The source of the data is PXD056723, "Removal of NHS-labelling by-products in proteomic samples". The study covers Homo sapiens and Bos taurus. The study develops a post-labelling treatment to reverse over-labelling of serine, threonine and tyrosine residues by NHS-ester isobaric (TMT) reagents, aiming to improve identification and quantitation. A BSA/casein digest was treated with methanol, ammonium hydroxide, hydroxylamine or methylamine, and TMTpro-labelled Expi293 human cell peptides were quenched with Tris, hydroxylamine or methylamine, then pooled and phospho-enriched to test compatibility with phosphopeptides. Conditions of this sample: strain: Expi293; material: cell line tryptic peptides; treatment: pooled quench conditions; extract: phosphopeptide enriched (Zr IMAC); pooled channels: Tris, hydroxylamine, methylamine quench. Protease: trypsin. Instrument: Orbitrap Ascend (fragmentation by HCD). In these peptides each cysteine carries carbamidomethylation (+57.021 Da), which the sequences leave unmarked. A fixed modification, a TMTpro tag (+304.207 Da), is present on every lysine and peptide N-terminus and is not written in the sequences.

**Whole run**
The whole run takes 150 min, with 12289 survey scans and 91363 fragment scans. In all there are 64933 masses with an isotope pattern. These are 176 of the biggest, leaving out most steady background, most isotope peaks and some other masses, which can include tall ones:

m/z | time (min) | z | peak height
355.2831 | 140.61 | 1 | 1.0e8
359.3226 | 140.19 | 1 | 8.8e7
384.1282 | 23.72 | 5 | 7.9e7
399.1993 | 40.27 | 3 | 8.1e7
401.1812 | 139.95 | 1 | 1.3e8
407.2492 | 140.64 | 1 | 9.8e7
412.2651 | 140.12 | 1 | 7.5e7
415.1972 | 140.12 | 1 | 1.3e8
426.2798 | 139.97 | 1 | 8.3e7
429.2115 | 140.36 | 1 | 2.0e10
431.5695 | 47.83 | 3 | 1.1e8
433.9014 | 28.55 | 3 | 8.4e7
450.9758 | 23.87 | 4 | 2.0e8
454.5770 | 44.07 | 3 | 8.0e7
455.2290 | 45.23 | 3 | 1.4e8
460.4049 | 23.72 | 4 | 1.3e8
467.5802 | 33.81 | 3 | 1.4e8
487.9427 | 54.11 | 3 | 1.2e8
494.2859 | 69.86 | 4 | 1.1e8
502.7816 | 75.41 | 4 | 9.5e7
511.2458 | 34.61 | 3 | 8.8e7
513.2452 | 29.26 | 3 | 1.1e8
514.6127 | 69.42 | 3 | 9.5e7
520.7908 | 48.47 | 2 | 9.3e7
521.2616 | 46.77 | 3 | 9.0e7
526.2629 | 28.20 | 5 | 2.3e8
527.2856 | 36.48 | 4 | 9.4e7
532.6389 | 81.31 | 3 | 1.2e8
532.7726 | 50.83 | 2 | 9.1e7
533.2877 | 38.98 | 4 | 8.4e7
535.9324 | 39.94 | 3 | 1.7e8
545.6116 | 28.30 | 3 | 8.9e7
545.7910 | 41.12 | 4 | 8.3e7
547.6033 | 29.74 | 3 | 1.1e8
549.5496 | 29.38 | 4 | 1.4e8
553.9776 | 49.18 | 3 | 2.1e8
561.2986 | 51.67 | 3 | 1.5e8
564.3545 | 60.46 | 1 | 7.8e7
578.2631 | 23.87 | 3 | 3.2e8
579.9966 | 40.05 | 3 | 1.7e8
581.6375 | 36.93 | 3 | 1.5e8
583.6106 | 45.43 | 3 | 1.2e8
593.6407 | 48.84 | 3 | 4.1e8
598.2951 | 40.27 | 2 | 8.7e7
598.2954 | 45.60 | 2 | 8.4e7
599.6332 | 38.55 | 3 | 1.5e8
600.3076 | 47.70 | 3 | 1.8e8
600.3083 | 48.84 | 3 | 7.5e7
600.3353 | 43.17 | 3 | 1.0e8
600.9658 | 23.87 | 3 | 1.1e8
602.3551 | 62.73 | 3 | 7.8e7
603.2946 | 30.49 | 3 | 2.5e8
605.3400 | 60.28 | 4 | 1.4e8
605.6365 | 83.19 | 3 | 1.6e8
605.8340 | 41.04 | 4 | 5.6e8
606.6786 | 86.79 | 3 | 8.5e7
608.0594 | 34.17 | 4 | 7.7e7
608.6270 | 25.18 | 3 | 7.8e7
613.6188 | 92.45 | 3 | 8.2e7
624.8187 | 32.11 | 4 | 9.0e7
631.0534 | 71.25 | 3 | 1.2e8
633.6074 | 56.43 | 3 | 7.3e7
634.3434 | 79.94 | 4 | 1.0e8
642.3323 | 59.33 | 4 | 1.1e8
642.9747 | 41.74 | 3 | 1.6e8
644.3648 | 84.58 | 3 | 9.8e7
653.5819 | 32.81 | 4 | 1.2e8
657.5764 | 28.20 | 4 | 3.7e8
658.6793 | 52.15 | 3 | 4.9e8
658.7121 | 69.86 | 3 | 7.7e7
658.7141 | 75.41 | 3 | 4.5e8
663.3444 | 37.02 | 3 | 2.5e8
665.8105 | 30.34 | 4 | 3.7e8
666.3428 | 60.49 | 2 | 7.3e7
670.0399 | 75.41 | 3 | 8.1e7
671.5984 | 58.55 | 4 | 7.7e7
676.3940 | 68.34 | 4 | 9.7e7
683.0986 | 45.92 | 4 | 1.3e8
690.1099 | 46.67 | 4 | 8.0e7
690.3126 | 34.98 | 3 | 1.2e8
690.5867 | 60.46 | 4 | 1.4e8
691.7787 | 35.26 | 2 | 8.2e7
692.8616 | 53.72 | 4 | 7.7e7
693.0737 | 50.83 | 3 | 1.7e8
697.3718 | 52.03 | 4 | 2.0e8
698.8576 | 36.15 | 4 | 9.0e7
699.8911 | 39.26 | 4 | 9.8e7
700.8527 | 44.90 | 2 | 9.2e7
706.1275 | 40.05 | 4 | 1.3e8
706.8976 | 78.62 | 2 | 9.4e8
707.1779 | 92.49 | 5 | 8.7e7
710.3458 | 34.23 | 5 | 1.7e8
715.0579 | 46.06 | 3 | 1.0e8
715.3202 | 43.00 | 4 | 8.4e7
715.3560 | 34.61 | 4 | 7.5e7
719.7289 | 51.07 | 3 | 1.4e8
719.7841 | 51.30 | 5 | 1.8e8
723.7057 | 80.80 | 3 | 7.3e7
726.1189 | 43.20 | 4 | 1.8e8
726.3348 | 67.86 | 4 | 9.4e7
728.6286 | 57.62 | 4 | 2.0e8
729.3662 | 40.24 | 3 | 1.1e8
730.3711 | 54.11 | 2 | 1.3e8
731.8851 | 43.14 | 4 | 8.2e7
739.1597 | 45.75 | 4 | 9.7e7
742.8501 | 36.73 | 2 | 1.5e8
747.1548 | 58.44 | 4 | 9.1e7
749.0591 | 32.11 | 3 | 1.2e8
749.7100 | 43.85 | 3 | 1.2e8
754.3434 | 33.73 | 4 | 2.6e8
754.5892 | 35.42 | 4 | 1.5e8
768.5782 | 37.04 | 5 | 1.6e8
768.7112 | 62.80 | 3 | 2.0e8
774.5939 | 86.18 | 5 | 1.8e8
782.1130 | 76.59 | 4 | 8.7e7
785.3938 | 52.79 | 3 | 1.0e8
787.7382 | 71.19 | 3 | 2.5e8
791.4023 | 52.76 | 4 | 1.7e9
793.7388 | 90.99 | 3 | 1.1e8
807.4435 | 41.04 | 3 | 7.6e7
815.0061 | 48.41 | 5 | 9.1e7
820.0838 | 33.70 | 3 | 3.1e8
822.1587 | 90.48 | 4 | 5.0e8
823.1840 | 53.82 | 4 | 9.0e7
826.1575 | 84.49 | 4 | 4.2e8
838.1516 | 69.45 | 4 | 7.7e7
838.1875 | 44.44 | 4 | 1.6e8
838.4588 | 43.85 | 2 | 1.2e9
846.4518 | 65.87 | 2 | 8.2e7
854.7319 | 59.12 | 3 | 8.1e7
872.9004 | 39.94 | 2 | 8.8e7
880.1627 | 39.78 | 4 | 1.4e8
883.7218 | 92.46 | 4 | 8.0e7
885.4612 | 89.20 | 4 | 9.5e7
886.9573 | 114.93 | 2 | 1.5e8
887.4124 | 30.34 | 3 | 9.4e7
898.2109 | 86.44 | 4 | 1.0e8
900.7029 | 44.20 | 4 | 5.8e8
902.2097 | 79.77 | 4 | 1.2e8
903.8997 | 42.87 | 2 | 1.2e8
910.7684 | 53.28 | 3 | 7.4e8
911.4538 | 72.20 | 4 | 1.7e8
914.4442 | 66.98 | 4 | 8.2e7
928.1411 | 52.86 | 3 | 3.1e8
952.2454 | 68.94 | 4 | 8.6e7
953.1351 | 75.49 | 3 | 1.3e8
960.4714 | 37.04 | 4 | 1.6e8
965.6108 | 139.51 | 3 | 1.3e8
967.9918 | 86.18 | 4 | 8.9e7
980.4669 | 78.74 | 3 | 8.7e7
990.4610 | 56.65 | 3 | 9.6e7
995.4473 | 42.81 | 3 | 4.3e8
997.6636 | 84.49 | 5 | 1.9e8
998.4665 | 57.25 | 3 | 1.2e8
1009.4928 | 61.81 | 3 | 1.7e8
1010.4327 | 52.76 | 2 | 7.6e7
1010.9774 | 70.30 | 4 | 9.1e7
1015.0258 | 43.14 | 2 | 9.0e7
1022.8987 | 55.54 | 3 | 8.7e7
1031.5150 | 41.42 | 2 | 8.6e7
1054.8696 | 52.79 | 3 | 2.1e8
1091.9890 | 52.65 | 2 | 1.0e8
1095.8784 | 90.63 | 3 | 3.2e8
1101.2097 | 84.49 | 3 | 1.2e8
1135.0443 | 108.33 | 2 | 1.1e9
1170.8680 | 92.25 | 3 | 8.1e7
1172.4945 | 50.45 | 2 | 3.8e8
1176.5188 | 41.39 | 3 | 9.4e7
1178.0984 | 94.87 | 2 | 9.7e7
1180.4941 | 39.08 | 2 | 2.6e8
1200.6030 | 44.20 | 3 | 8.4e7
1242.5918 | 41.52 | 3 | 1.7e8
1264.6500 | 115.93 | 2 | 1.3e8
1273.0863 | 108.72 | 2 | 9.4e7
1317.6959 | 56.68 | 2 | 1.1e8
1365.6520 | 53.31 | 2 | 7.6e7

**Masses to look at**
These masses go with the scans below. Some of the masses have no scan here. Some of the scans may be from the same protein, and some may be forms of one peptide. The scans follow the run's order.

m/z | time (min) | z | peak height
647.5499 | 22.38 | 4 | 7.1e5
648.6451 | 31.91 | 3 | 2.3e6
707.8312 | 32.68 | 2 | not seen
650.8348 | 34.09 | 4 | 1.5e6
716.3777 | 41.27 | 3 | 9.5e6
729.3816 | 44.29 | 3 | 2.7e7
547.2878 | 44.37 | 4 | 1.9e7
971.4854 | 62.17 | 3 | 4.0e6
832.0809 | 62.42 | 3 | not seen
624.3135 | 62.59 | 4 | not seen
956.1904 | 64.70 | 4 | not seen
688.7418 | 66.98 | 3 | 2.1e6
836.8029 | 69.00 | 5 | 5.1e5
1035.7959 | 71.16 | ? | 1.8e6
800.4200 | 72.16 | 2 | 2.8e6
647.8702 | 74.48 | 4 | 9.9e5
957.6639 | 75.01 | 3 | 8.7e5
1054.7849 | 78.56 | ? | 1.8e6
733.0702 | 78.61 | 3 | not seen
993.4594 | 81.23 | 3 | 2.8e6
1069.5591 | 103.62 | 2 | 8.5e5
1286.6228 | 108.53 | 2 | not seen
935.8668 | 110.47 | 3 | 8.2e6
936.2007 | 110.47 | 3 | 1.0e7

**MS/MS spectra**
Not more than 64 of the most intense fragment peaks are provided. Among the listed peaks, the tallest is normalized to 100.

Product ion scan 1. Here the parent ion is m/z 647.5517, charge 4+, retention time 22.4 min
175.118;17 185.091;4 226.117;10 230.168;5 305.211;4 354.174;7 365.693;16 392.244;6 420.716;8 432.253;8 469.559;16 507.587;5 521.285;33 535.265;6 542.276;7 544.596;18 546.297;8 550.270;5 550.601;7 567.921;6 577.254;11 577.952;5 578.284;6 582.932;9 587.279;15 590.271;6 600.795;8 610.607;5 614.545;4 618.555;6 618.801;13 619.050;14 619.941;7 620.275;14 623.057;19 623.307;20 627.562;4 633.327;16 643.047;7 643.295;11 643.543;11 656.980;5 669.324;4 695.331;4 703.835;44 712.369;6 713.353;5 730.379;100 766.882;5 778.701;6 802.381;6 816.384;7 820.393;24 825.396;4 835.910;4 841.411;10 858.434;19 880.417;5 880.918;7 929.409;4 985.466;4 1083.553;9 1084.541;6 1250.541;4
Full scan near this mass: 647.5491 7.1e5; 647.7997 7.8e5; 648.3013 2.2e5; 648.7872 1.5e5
Identified fragments:
y1+: 175.118
internal PS: 185.091
internal PQ: 226.117
tag ion: 305.211
internal PQQ: 354.174
y7++: 365.693
b1+: 392.244
y8-H2O++: 420.716
y4+: 432.253
b2+: 521.285
y10++: 542.276
y5+: 546.297
b12+++: 577.254
b8++: 600.795
b13+++: 619.941
b13+++ isotope: 620.275
prec-H3PO4++++: 623.057
prec-H3PO4++++ isotope: 623.307
y6+: 633.327
prec-H2O++++: 643.047
prec-NH3++++: 643.295
prec-NH3++++ isotope: 643.543
b9++: 669.324
b10-H3PO4++: 703.835
y7-H2O+: 712.369
y7-NH3+: 713.353
y7+: 730.379
y14-H3PO4++: 766.882
b5-H2O+: 802.381
b12-H3PO4++: 816.384
b5+: 820.393
y8-NH3+: 841.411
y8+: 858.434
b13-H3PO4++: 880.417
b13-H3PO4++ isotope: 880.918
b13++: 929.409
y10+: 1083.553
y11+: 1250.541
Candidate: SEPSDHSRHS[+79.9663]PQQPSNGSLR, probability 99%
From: Tight junction protein 1 (TJP1, Q07157)

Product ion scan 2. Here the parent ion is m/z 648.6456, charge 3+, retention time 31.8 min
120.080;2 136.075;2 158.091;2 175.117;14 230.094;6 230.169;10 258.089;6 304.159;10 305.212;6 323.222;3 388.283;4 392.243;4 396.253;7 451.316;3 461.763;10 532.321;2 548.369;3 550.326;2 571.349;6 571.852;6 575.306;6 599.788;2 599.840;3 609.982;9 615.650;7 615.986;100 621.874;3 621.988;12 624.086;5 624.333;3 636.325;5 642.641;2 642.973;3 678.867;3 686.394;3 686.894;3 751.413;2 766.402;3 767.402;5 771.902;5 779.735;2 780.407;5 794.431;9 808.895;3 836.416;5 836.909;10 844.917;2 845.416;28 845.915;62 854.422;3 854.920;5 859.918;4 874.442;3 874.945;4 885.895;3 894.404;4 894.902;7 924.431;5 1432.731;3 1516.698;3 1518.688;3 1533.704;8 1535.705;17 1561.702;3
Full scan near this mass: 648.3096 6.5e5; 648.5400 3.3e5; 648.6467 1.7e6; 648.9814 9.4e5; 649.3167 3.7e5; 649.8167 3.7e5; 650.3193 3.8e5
Identified fragments:
imm(F): 120.080
y1-NH3+: 158.091
y1+: 175.117
y2+: 304.159
tag ion: 305.212
b1+: 392.243
y5++: 461.763
b3-H3PO4+: 575.306
prec-H3PO4+++: 615.986
y8++: 636.325
prec-H2O+++: 642.641
prec-NH3+++: 642.973
b7-H3PO4++: 678.867
b9-H3PO4++: 771.902
b10-H3PO4++: 836.416
b6-H3PO4+: 924.431
Candidate: SNS[+79.9663]FSDKGEER, probability 90%
From: Cytoplasmic dynein 2 intermediate chain 1 (DYNC2I1, Q8WVS4)

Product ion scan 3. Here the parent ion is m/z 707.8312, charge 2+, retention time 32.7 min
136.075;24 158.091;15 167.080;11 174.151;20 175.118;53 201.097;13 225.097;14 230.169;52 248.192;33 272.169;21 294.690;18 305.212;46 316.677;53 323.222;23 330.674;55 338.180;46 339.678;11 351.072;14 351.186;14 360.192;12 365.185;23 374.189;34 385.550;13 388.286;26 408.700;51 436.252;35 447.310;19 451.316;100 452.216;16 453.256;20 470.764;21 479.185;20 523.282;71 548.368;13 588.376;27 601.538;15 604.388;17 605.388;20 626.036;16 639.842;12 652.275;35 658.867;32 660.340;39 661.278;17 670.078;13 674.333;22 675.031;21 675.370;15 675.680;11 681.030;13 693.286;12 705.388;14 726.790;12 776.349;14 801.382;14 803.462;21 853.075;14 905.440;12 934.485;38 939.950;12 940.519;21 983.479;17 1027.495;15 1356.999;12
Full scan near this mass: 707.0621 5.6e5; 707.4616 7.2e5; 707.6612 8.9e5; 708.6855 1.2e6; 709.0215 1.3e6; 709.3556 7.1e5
Identified fragments: no assignments
Candidate: unassigned

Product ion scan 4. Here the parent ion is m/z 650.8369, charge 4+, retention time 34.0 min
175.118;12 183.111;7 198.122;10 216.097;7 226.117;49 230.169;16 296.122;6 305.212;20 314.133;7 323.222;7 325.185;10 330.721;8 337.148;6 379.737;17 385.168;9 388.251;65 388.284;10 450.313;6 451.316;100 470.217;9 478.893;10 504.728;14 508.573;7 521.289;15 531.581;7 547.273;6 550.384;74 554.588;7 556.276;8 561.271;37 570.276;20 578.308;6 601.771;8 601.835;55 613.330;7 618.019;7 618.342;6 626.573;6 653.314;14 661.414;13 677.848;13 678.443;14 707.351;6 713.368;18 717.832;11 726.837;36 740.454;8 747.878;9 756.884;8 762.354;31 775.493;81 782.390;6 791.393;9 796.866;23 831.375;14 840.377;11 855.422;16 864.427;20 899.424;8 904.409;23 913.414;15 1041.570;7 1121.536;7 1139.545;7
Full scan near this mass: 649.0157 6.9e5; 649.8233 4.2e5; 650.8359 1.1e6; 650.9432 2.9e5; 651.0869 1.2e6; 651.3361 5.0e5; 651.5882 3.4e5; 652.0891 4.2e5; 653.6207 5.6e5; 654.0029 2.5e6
Identified fragments:
internal QP-CO: 198.122
internal SQ: 216.097
internal QP: 226.117
internal PSE-H2O: 296.122
tag ion: 305.212
internal PSE: 314.133
internal PQV: 325.185
y4-NH3++: 379.737
internal PSEA: 385.168
y4++: 388.251
y1+: 451.316
b5++: 470.217
b6-H2O++: 504.728
b11+++: 508.573
b7-H3PO4++: 521.289
y2+: 550.384
b7-H2O++: 561.271
b7++: 570.276
b9-H3PO4++: 613.330
b3-NH3+: 618.342
b9-H2O++: 653.314
y3-NH3+: 661.414
b10-H3PO4++: 677.848
y3+: 678.443
b11-H3PO4++: 713.368
b10-H2O++: 717.832
b10++: 726.837
b12-H3PO4++: 756.884
b11++: 762.354
y4+: 775.493
b12-H2O++: 796.866
b13-H2O++: 840.377
b14-H3PO4++: 864.427
b14-H2O++: 904.409
b14++: 913.414
b7-H3PO4+: 1041.570
b7-H2O+: 1121.536
b7+: 1139.545
Candidate: SRSS[+79.9663]HSLPSEASSQPQVK, probability 55% / SRS[+79.9663]SHSLPSEASSQPQVK, probability 25% / S[+79.9663]RSSHSLPSEASSQPQVK, probability 15%
Too few site-determining ions to place the modification firmly.
From: Synaptojanin-1 (SYNJ1, O43426)

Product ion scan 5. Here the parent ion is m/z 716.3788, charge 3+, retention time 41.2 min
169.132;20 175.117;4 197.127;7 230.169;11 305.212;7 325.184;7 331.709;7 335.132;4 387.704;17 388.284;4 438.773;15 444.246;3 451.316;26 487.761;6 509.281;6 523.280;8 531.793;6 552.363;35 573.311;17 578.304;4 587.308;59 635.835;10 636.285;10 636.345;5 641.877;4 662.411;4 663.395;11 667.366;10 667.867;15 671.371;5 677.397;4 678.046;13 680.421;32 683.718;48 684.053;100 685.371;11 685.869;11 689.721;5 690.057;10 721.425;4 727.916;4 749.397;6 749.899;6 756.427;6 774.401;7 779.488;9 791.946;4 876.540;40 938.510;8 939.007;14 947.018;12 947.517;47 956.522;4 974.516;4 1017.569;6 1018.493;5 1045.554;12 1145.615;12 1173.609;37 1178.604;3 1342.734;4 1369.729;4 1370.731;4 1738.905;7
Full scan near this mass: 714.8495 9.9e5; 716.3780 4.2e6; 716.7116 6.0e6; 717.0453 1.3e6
Identified fragments:
internal PV-CO: 169.132
internal PV: 197.127
tag ion: 305.212
internal QPV: 325.184
y3-H2O++: 331.709
b4-H3PO4++: 387.704
y5++: 438.773
b5-H3PO4++: 444.246
y1+: 451.316
b6-H3PO4++: 487.761
b7-H3PO4++: 523.280
y2+: 552.363
b8-H3PO4++: 587.308
b9-H3PO4++: 635.835
y3-H2O+: 662.411
y3-NH3+: 663.395
y3+: 680.421
prec-H3PO4+++: 683.718
prec-H3PO4+++ isotope: 684.053
b10-H3PO4++: 685.371
b10-H3PO4++ isotope: 685.869
b11-H3PO4++: 749.397
b11-H3PO4++ isotope: 749.899
b4-H3PO4+: 774.401
y4+: 779.488
y5+: 876.540
b6-H3PO4+: 974.516
b7-H3PO4+: 1045.554
b8-H3PO4+: 1173.609
b10-H3PO4+: 1369.729
b10-H3PO4+ isotope: 1370.731
Candidate: S[+79.9663]REDLSAQPVQTK, probability 98%
From: Tight junction protein 1 (TJP1, Q07157)

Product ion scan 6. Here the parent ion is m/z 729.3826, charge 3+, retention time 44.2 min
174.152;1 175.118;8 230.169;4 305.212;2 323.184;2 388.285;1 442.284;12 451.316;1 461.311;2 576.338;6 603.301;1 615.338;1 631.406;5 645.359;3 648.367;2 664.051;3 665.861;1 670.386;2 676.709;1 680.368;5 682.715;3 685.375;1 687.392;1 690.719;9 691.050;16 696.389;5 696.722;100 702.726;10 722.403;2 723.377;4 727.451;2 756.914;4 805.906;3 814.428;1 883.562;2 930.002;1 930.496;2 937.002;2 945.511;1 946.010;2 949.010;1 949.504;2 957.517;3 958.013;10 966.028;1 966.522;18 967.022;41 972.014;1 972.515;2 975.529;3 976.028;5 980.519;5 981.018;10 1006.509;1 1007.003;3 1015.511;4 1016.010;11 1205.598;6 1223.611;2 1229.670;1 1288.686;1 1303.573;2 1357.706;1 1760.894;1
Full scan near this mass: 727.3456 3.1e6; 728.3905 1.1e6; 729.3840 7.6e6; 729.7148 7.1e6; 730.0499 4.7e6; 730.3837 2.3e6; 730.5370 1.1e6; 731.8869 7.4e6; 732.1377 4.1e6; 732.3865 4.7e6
Identified fragments:
y1+: 175.118
tag ion: 305.212
b3-H3PO4++: 323.184
y4++: 442.284
b1+: 461.311
b2+: 576.338
b9-H3PO4++: 603.301
y8++: 615.338
b3-H3PO4+: 645.359
y9++: 665.861
prec-H3PO4+++: 696.722
y10++: 722.403
prec-H2O+++: 723.377
y11-H3PO4++: 756.914
y11++: 805.906
y12-H3PO4++: 814.428
y4+: 883.562
b12-H3PO4++: 957.517
b12++: 1006.509
b12++ isotope: 1007.003
b9-H3PO4+: 1205.598
y8+: 1229.670
b9+: 1303.573
Candidate: RDS[+79.9663]LTGSSDLYKR, probability 99%
From: Pumilio homolog 1 (PUM1, Q14671)

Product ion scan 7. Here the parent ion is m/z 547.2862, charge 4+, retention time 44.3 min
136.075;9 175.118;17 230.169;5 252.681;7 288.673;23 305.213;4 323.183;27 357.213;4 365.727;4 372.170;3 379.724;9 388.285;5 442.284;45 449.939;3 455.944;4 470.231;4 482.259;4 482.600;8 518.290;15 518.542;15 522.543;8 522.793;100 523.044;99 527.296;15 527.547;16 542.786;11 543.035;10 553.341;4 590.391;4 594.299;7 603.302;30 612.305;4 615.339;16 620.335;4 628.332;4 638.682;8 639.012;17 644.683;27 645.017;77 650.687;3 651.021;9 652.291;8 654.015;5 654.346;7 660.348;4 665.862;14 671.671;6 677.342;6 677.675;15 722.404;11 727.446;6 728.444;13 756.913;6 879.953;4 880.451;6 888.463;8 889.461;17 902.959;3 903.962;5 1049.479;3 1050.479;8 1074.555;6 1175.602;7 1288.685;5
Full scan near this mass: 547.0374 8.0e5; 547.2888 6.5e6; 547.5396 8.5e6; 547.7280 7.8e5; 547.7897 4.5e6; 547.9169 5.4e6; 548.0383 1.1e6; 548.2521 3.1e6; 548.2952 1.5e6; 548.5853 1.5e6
Same neutral mass as scan 6, at another charge and at about the same time. Recurring here: that scan's y1+, y4++, y8++, y9++ and y10++.
Identified fragments:
imm(Y): 136.075
y1+: 175.118
b2++: 288.673
tag ion: 305.213
b3-H3PO4++: 323.183
b3++: 372.170
b4-H3PO4++: 379.724
y4++: 442.284
b5-H2O++: 470.231
prec-H3PO4++++: 522.793
prec-H3PO4++++ isotope: 523.044
prec-H2O++++: 542.786
prec-NH3++++: 543.035
y2-NH3+: 590.391
b9-H3PO4++: 603.302
y8++: 615.339
b9++: 652.291
y9++: 665.862
y10++: 722.404
y11-H3PO4++: 756.913
Candidate: RDS[+79.9663]LTGSSDLYKR, probability 99%
From: Pumilio homolog 1 (PUM1, Q14671)

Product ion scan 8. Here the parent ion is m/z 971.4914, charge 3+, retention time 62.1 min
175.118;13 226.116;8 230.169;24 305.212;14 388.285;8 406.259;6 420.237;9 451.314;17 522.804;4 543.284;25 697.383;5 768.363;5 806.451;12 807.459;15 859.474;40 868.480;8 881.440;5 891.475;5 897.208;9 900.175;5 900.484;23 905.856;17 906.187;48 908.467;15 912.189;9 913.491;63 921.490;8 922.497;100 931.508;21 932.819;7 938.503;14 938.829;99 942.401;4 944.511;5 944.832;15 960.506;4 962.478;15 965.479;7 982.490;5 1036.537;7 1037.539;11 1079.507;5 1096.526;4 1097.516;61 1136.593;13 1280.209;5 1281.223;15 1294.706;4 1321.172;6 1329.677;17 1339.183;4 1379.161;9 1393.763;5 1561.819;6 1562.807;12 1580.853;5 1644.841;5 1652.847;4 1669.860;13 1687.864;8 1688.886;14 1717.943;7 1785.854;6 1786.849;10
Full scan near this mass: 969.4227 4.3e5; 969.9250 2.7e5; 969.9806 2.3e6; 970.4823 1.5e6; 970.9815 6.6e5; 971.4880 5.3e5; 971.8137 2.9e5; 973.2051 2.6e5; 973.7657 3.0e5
Identified fragments:
y1+: 175.118
tag ion: 305.212
b1+: 420.237
y7-H3PO4++: 522.804
y5+: 543.284
y10-H3PO4++: 697.383
b5+: 768.363
y13-H3PO4++: 859.474
b6+: 881.440
y13++: 908.467
prec-H3PO4+++: 938.829
prec-H2O+++: 965.479
b7+: 982.490
b8-H2O+: 1079.507
b8+: 1097.516
b16-H3PO4++: 1136.593
y10-H3PO4+: 1393.763
y13-H3PO4+: 1717.943
Candidate: DSSSSLTDPQVSYVKS[+79.9663]PAAER, probability 90%
From: FERM, ARHGEF and pleckstrin domain-containing protein 2 (FARP2, O94887)

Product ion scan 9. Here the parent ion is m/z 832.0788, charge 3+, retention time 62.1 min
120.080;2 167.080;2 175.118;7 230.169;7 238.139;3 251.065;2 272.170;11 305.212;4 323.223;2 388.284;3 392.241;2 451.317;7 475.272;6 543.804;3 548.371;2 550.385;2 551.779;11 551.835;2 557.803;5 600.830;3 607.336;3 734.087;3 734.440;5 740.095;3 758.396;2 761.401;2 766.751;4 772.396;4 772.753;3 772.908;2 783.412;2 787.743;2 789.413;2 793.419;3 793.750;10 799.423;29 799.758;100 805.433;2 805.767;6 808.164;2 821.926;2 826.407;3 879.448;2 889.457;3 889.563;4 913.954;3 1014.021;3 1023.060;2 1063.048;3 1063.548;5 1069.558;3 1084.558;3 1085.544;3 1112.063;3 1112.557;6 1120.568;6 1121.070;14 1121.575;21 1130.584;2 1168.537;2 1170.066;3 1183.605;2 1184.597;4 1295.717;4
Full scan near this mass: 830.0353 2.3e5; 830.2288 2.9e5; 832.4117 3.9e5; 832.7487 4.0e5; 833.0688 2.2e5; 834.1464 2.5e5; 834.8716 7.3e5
Identified fragments:
imm(F): 120.080
y1+: 175.118
y2+: 272.170
tag ion: 305.212
b7++: 557.803
b8++: 607.336
b11++: 772.396
prec-H3PO4+++: 799.423
b12++: 821.926
prec-NH3+++: 826.407
b14-NH3++: 913.954
b17-H3PO4++: 1063.048
b17-H3PO4++ isotope: 1063.548
y10-H3PO4+: 1069.558
y11-H3PO4+: 1183.605
Candidate: RPGQSFHVNSEVNSVLS[+79.9663]PR, probability 70% / RPGQSFHVNSEVNS[+79.9663]VLSPR, probability 20%
Too few site-determining ions to place the modification firmly.
From: Pumilio homolog 1 (PUM1, Q14671)

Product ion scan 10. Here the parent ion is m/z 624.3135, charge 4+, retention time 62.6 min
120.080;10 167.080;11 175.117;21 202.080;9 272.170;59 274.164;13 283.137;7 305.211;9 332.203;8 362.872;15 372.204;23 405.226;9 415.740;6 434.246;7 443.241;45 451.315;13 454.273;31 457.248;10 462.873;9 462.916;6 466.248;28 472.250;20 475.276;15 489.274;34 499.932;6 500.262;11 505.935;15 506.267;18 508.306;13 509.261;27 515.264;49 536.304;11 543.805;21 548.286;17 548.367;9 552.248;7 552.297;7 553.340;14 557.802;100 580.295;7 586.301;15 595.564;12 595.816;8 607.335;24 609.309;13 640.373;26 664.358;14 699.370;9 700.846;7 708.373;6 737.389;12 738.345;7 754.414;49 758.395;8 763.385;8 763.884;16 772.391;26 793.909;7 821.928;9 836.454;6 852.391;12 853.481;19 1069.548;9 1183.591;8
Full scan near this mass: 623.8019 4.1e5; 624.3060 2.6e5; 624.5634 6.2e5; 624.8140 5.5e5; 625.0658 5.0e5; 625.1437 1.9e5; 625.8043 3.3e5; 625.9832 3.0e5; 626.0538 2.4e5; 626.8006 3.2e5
Identified fragments:
imm(F): 120.080
y1+: 175.117
internal NS: 202.080
y2+: 272.170
internal PGQ: 283.137
tag ion: 305.211
b7+++: 372.204
b8+++: 405.226
b5++: 415.740
b9+++: 443.241
y4-H3PO4+: 454.273
b10+++: 472.250
b6++: 489.274
b11+++: 515.264
b12+++: 548.286
y4+: 552.248
y5-H3PO4+: 553.340
b7++: 557.802
b13+++: 586.301
b8++: 607.335
y6-H3PO4+: 640.373
b9++: 664.358
y6+: 738.345
y7-H3PO4+: 754.414
b11-H2O++: 763.385
b11-NH3++: 763.884
b11++: 772.391
b12++: 821.928
y7+: 852.391
y8-H3PO4+: 853.481
y10-H3PO4+: 1069.548
y11-H3PO4+: 1183.591
Candidate: RPGQSFHVNSEVNSVLS[+79.9663]PR, probability 98%
From: Pumilio homolog 1 (PUM1, Q14671)

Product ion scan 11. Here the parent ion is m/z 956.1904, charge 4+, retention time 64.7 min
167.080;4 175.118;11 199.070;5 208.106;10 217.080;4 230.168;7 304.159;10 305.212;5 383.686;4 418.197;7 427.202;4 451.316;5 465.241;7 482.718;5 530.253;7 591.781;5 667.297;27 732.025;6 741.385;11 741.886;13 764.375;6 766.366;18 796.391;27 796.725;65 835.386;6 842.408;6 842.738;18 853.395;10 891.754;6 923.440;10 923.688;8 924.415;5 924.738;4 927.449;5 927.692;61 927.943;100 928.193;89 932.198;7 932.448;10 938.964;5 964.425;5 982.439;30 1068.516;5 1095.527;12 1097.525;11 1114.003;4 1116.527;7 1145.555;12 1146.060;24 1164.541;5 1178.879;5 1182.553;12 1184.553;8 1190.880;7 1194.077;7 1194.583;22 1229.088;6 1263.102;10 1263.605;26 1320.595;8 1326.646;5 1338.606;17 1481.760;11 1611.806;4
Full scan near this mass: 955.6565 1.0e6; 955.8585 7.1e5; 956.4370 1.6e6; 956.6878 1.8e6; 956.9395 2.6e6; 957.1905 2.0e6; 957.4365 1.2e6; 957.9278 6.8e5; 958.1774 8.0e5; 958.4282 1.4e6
Identified fragments:
tag ion: 305.212
y1+: 451.316
Candidate: QNDAYGQCAMTMSHGVQNASRTQGDGDWK, probability 30% / NSTEDIMSLSTQGDYIN[+0.9840]LQTKSSSWSCC, probability 15% / NSTEDIMSLSTQGDYINLQTKSSSWSCC with an M+1 precursor, probability 5%

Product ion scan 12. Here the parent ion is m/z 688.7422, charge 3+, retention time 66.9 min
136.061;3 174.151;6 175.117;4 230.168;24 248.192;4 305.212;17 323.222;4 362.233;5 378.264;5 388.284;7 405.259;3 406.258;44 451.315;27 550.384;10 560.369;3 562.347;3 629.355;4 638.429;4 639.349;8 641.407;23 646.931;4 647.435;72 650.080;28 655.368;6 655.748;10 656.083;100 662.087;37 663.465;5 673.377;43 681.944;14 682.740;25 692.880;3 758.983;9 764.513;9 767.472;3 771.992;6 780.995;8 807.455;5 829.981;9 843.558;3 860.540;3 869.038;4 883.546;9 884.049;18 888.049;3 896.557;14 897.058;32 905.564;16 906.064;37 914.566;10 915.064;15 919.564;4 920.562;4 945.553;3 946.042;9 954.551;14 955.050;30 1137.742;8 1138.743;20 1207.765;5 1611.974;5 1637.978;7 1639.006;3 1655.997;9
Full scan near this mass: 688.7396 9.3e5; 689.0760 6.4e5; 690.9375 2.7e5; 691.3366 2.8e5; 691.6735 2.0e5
Identified fragments:
tag ion: 305.212
a1+: 378.264
b1+: 406.258
y1+: 451.315
y2+: 550.384
y6-H2O++: 638.429
y6++: 647.435
prec-H3PO4+++: 656.083
y3+: 663.465
b4-H3PO4+: 673.377
y7-H3PO4++: 681.944
prec-H2O+++: 682.740
y4+: 764.513
y9-H3PO4++: 780.995
b9++: 807.455
y9++: 829.981
internal PKTLV: 843.558
Candidate: TPTS[+79.9663]PKTLVK, probability 99%
From: Tight junction protein 1 (TJP1, Q07157)

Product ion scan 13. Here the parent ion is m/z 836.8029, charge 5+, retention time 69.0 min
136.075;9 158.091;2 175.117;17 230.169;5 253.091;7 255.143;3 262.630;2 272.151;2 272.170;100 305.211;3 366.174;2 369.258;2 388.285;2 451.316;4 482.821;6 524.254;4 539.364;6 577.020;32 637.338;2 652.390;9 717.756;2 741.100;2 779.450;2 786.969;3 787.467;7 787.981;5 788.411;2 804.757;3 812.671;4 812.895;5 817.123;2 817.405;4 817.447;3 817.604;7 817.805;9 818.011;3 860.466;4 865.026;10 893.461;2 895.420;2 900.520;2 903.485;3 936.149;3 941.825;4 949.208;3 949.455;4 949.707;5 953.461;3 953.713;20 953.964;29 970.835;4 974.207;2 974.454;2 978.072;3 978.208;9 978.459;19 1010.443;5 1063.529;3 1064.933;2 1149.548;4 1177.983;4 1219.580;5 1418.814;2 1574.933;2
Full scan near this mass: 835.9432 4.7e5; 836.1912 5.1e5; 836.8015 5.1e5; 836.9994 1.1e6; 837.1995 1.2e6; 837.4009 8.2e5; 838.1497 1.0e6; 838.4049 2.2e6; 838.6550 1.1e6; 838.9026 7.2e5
Identified fragments:
imm(Y): 136.075
y1-NH3+: 158.091
y1+: 175.117
internal HD: 253.091
y2-NH3+: 255.143
y4++: 262.630
y2+: 272.170
tag ion: 305.211
internal IHD: 366.174
b1++: 369.258
b3++: 482.821
y4+: 524.254
b4++: 539.364
b10+++: 577.020
y5+: 637.338
b12+++: 652.390
b14+++: 717.756
b10++: 865.026
y7+: 895.420
b12++: 978.072
y8+: 1010.443
b26+++: 1219.580
Candidate: KVQIPVSRPDPEPVS[+79.9663]DNEEDSYDEEIHDPR, probability 35% / KVQIPVSRPDPEPVSDNEEDS[+79.9663]YDEEIHDPR, probability 30% / KVQIPVSRPDPEPVSDNEEDSY[+79.9663]DEEIHDPR, probability 20%
Too few site-determining ions to place the modification firmly.
From: Tight junction protein 1 (TJP1, Q07157)

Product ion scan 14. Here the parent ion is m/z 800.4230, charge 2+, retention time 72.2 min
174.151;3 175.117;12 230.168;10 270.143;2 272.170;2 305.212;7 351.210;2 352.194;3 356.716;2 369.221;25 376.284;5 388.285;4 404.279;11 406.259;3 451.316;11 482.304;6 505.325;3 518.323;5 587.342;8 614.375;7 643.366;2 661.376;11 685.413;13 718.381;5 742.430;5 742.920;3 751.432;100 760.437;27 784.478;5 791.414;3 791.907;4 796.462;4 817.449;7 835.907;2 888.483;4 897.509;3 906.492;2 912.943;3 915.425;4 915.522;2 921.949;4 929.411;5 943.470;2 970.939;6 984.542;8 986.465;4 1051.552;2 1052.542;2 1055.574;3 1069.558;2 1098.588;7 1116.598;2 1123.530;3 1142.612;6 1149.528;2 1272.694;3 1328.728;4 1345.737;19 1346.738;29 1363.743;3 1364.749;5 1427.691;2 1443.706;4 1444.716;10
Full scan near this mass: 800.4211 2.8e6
Identified fragments:
tag ion: 305.212
a1+: 376.284
b1+: 404.279
y1+: 451.316
b2+: 518.323
b3-H3PO4+: 587.342
y2+: 614.375
y3+: 685.413
b4-H3PO4+: 718.381
prec-H3PO4++: 751.432
y4+: 784.478
prec-H2O++: 791.414
prec-NH3++: 791.907
b5-H3PO4+: 817.449
b6-H3PO4+: 888.483
b5+: 915.425
y5+: 915.522
y6-H3PO4+: 984.542
b6+: 986.465
b7-H3PO4+: 1051.552
y7-H3PO4+: 1098.588
b7+: 1149.528
Candidate: VNS[+79.9663]MVAYK, probability 99%
From: Mitotic spindle assembly checkpoint protein MAD2A (MAD2L1, Q13257)

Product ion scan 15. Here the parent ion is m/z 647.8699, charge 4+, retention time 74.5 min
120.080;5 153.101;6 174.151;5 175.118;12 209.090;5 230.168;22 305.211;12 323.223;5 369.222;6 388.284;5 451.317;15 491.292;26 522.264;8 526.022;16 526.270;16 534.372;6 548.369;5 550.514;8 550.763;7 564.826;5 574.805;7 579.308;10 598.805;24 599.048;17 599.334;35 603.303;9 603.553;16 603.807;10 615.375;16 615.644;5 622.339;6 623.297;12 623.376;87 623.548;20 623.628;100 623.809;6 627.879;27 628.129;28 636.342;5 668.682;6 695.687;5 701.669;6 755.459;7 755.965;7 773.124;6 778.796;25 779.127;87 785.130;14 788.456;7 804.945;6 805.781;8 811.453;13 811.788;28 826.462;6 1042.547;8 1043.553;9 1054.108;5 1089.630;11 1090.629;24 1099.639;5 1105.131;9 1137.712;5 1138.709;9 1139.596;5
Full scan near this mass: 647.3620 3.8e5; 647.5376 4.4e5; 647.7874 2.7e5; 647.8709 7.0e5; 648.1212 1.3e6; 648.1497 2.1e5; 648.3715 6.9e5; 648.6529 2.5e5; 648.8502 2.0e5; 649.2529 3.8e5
Identified fragments:
imm(F): 120.080
y1+: 451.317
b3++: 491.292
y4++: 534.372
b4++: 564.826
b5-H3PO4++: 599.334
prec-H3PO4++++: 623.376
prec-H3PO4++++ isotope: 623.628
y8-H3PO4++: 755.459
y8-H3PO4++ isotope: 755.965
Candidate: EKDFS[+79.9663]PEALKK, probability 99%
From: Eukaryotic translation initiation factor 3 subunit H (EIF3H, O15372)

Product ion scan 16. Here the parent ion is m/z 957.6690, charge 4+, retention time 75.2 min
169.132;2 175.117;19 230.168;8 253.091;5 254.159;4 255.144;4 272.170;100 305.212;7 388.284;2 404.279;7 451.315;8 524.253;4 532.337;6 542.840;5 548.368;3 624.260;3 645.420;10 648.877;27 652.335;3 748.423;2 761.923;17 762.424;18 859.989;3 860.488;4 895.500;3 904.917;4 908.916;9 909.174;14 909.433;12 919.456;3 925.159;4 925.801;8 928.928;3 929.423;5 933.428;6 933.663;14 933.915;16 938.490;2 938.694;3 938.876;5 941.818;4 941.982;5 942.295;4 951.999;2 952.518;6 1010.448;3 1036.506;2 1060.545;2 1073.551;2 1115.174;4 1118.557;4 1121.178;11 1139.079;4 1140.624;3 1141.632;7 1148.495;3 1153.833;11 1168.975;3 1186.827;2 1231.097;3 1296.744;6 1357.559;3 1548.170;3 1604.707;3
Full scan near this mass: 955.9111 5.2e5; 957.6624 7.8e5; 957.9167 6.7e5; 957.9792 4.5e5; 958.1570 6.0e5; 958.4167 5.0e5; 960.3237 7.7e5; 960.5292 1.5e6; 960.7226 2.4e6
Identified fragments:
y1+: 175.117
internal HD: 253.091
y2-H2O+: 254.159
y2-NH3+: 255.144
y2+: 272.170
tag ion: 305.212
b1+: 404.279
y4+: 524.253
b2+: 532.337
b7++: 542.840
b3+: 645.420
b9++: 648.877
internal PVSRPD: 652.335
b11++: 761.923
b11++ isotope: 762.424
b13++: 859.989
b13++ isotope: 860.488
b15-H3PO4++: 951.999
y8+: 1010.448
b17-H3PO4++: 1073.551
b9+: 1296.744
y11-H3PO4+: 1357.559
Candidate: VQIPVSRPDPEPVS[+79.9663]DNEEDS[+79.9663]YDEEIHDPR, probability 90% / VQIPVSRPDPEPVS[+79.9663]DNEEDSY[+79.9663]DEEIHDPR, probability 10%
Too few site-determining ions to place the modification firmly.
From: Tight junction protein 1 (TJP1, Q07157)

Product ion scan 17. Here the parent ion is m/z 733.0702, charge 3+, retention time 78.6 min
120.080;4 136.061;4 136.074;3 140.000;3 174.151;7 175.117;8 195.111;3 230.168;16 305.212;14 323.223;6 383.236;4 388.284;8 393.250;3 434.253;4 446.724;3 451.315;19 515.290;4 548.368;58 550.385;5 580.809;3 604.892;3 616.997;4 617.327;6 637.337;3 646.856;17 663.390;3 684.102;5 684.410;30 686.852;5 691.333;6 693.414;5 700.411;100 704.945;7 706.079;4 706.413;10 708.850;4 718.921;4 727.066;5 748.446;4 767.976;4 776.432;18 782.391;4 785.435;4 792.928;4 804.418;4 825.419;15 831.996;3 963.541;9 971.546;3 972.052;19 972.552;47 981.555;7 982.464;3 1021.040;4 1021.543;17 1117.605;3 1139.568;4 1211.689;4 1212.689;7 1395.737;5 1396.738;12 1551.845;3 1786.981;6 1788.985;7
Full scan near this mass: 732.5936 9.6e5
Identified fragments:
tag ion: 305.212
b1+: 434.253
y1+: 451.315
y2+: 548.368
y5++: 604.892
y3+: 663.390
b4-H3PO4+: 691.333
prec-H3PO4+++: 700.411
y7++: 704.945
b8-H3PO4++: 718.921
prec-H2O+++: 727.066
internal SIKD: 748.446
y9-H3PO4++: 767.976
b9-H3PO4++: 776.432
b5-H3PO4+: 804.418
b9++: 825.419
b9-H3PO4+: 1551.845
Candidate: EMGS[+79.9663]LSIKDPK, probability 95%
From: Serine/threonine-protein kinase 10 (STK10, O94804)

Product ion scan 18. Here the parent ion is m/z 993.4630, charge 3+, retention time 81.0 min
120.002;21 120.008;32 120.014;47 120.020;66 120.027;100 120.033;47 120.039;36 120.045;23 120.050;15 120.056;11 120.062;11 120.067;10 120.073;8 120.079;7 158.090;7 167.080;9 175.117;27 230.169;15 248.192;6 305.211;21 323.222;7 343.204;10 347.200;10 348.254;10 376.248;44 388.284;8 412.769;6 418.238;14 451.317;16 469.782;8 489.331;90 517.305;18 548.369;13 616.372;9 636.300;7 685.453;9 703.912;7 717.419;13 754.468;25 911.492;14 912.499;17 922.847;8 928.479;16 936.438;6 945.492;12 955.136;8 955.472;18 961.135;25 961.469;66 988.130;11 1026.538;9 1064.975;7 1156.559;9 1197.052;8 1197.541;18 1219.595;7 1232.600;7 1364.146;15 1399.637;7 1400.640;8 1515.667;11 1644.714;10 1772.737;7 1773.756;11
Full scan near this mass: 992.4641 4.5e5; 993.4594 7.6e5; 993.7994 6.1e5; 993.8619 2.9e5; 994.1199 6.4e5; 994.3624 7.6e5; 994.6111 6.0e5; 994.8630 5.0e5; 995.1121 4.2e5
Identified fragments:
y1-NH3+: 158.090
y1+: 175.117
tag ion: 305.211
y3+: 347.200
a1+: 348.254
b1+: 376.248
y4+: 418.238
b2+: 489.331
y5+: 517.305
y6+: 616.372
b4+: 685.453
y7+: 717.419
b5-H3PO4+: 754.468
y9+: 911.492
y13+: 1399.637
y13+ isotope: 1400.640
y16+: 1772.737
Candidate: AIPVS[+79.9663]PSAVEEDEDEDGHTVVATAR, probability 95%
From: Tight junction protein 1 (TJP1, Q07157)

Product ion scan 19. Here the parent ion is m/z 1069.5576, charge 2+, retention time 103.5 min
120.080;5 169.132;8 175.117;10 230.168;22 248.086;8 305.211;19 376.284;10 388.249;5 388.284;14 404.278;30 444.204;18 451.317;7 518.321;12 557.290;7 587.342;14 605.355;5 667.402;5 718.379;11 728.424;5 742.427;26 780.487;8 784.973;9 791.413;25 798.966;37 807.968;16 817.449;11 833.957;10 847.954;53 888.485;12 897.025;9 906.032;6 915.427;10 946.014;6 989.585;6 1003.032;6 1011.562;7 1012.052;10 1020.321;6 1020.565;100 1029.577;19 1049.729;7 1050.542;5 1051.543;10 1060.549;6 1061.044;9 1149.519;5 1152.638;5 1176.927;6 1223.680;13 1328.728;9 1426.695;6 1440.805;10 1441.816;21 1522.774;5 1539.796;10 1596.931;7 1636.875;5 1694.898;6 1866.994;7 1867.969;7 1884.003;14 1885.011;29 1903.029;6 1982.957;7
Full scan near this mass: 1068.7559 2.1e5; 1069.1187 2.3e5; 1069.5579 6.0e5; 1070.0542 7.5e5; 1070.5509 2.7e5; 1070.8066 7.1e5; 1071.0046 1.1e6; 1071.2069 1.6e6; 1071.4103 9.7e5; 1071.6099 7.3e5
Against scan 14, the neutral mass is about 538.27 Da heavier. Recurring here: that scan's b1+, b2+, b5+ and b7+. Shifted by that mass: that scan's y1+ to 989.585 (y6+ here), y2+ to 1152.638 (y7+ here), y3+ to 1223.680 (y8+ here).
Identified fragments:
y2+: 248.086
tag ion: 305.211
a1+: 376.284
b1+: 404.278
y4+: 444.204
b2+: 518.321
y5+: 557.290
b3-H3PO4+: 587.342
internal AYK: 667.402
b4-H3PO4+: 718.379
b8-H3PO4++: 742.427
internal AYKI: 780.487
b8++: 791.413
b9-H3PO4++: 798.966
b5-H3PO4+: 817.449
b9++: 847.954
b6-H3PO4+: 888.485
b11-H3PO4++: 897.025
b5+: 915.427
b11++: 946.014
y6+: 989.585
b12++: 1003.032
prec-H3PO4++: 1020.565
b7-H3PO4+: 1051.543
prec-H2O++: 1060.549
prec-NH3++: 1061.044
b7+: 1149.519
y7+: 1152.638
y8+: 1223.680
b9-H3PO4+: 1596.931
b9+: 1694.898
Candidate: VNS[+79.9663]MVAYKIPVND, probability 99%
From: Mitotic spindle assembly checkpoint protein MAD2A (MAD2L1, Q13257)

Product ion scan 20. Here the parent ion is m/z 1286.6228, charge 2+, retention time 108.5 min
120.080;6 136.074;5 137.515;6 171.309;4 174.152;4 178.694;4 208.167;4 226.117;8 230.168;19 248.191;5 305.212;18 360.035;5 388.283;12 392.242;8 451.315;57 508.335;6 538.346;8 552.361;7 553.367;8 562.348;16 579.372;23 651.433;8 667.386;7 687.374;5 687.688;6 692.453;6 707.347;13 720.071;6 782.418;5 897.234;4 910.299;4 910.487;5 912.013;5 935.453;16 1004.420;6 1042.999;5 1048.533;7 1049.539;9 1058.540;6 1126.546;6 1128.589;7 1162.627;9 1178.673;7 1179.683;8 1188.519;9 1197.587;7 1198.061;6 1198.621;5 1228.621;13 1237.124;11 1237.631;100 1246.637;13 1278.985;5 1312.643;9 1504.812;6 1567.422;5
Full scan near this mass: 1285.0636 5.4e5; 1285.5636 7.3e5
Identified fragments:
imm(F): 120.080
tag ion: 305.212
b1+: 392.242
y1+: 451.315
y2+: 538.346
y3+: 667.386
b4+: 707.347
y4+: 782.418
b6+: 935.453
b7+: 1048.533
b7+ isotope: 1049.539
y7-H3PO4+: 1126.546
y8-H3PO4+: 1197.587
Candidate: SAEDLDLLNAS[+79.9663]FQDESK with an M+2 precursor, probability 95%
From: Synaptojanin-1 (SYNJ1, O43426)

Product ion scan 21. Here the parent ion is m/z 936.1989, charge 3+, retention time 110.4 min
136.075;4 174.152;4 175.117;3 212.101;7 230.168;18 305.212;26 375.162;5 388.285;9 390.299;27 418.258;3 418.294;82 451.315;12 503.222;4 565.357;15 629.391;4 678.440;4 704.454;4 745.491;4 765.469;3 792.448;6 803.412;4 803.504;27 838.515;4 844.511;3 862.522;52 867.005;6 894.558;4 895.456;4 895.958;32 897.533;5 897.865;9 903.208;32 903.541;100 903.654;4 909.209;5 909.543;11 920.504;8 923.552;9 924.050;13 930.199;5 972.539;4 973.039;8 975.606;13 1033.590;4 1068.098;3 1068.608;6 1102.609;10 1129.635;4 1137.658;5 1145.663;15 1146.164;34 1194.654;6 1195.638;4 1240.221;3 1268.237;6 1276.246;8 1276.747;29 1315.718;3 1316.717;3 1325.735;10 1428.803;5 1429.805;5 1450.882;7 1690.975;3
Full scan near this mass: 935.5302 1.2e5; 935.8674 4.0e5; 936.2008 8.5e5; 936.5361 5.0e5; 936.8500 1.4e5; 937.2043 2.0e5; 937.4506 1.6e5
Identified fragments:
imm(Y): 136.075
internal PN: 212.101
tag ion: 305.212
internal PNY: 375.162
a1+: 390.299
b1+: 418.294
y1+: 451.315
internal PNYQ: 503.222
y2+: 565.357
b3+: 629.391
y3+: 678.440
y7++: 704.454
y4+: 765.469
b4+: 792.448
y9++: 803.504
y5-H2O+: 844.511
y5+: 862.522
b10-H3PO4++: 867.005
y11-H3PO4++: 894.558
prec-H3PO4+++: 903.208
prec-H3PO4+++ isotope: 903.541
b5+: 920.504
b11-H3PO4++: 923.552
b11-H3PO4++ isotope: 924.050
b11++: 972.539
b11++ isotope: 973.039
y6+: 975.606
b6+: 1033.590
b7-H3PO4+: 1102.609
y15-H3PO4++: 1145.663
y15-H3PO4++ isotope: 1146.164
y15++: 1194.654
Candidate: IPNYQLS[+79.9663]PTKLPSINK with an M+1 precursor, probability 99%
From: Nibrin (NBN, O60934)

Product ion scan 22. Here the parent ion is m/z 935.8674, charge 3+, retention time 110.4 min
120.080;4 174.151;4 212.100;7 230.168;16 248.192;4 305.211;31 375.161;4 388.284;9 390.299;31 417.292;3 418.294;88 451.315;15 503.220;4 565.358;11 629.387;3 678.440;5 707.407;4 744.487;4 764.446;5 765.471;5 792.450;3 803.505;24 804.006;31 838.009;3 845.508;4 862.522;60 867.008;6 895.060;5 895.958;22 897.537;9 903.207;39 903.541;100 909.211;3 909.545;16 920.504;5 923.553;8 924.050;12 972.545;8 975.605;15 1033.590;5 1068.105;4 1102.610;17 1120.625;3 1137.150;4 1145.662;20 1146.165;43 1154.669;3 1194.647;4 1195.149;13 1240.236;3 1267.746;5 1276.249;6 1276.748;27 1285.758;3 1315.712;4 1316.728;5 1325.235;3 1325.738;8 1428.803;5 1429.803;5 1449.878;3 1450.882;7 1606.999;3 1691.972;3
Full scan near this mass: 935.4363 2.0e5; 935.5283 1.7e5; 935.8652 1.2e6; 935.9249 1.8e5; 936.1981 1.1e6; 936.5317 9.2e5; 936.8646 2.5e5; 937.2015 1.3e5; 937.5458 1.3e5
Identified fragments:
internal PN: 212.100
tag ion: 305.211
internal PNY: 375.161
a1+: 390.299
b1+: 418.294
y1+: 451.315
internal PNYQ: 503.220
y2+: 565.358
b3+: 629.387
y3+: 678.440
internal PTKL: 744.487
y4+: 765.471
b4+: 792.450
y9++: 803.505
y9++ isotope: 804.006
y10-H3PO4++: 838.009
y5+: 862.522
b10-H3PO4++: 867.008
prec-H3PO4+++: 903.207
prec-H3PO4+++ isotope: 903.541
b5+: 920.504
b11-H3PO4++: 923.553
b11-H3PO4++ isotope: 924.050
b11++: 972.545
y6+: 975.605
b6+: 1033.590
b7-H3PO4+: 1102.610
y15-H3PO4++: 1145.662
y15-H3PO4++ isotope: 1146.165
y15++: 1194.647
Candidate: IPNYQLS[+79.9663]PTKLPSINK, probability 98%
From: Nibrin (NBN, O60934)

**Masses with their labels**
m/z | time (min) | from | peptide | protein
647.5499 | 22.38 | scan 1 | SEPSDHSRHS[+79.9663]PQQPSNGSLR | TJP1
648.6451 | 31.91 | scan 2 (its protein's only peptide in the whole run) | SNS[+79.9663]FSDKGEER | DYNC2I1 (rests on one peptide)
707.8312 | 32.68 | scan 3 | unknown | -
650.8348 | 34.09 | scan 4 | SRSS[+79.9663]HSLPSEASSQPQVK (site uncertain) | SYNJ1
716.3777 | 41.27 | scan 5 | S[+79.9663]REDLSAQPVQTK | TJP1
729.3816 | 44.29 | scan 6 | RDS[+79.9663]LTGSSDLYKR | PUM1
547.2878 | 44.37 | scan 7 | RDS[+79.9663]LTGSSDLYKR | PUM1
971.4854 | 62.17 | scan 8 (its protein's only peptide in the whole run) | DSSSSLTDPQVSYVKS[+79.9663]PAAER | FARP2 (rests on one peptide)
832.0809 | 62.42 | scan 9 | RPGQSFHVNSEVNSVLS[+79.9663]PR (site uncertain) | PUM1
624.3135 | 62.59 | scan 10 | RPGQSFHVNSEVNSVLS[+79.9663]PR | PUM1
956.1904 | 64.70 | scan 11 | QNDAYGQCAMTMSHGVQNASRTQGDGDWK (only a guess) | -
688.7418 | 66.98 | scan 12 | TPTS[+79.9663]PKTLVK | TJP1
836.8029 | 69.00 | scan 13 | KVQIPVSRPDPEPVS[+79.9663]DNEEDSYDEEIHDPR (site uncertain) | TJP1
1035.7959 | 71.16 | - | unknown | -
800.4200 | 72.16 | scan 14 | VNS[+79.9663]MVAYK | MAD2L1
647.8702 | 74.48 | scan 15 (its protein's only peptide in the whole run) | EKDFS[+79.9663]PEALKK | EIF3H (rests on one peptide)
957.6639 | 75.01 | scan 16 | VQIPVSRPDPEPVS[+79.9663]DNEEDS[+79.9663]YDEEIHDPR (site uncertain) | TJP1
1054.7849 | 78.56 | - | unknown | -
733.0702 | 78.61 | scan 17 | EMGS[+79.9663]LSIKDPK | STK10
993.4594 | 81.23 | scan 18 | AIPVS[+79.9663]PSAVEEDEDEDGHTVVATAR | TJP1
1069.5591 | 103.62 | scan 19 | VNS[+79.9663]MVAYKIPVND | MAD2L1
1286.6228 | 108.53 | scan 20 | SAEDLDLLNAS[+79.9663]FQDESK with an M+2 precursor | SYNJ1
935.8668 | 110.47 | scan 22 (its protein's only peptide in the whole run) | IPNYQLS[+79.9663]PTKLPSINK | NBN (rests on one peptide)
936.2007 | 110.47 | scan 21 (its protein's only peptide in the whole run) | IPNYQLS[+79.9663]PTKLPSINK with an M+1 precursor | NBN (rests on one peptide)

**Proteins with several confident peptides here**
- Scans 1, 5, 12, 13, 16 and 18: 6 peptides of Tight junction protein 1 (TJP1, Q07157). These scans cover residues 111-140, 320-339, 617-629, 1567-1576 and 1613-1637 of its 1748 residues.
- Scans 4 and 20: 2 peptides of Synaptojanin-1 (SYNJ1, O43426). These scans cover residues 820-836 and 1290-1307 of its 1573 residues.
- Scans 6, 7, 9 and 10: 2 peptides of Pumilio homolog 1 (PUM1, Q14671). These scans cover residues 193-211 and 707-719 of its 1186 residues.
- Scans 14 and 19: 2 peptides of Mitotic spindle assembly checkpoint protein MAD2A (MAD2L1, Q13257). These scans cover residues 193-205 of its 205 residues.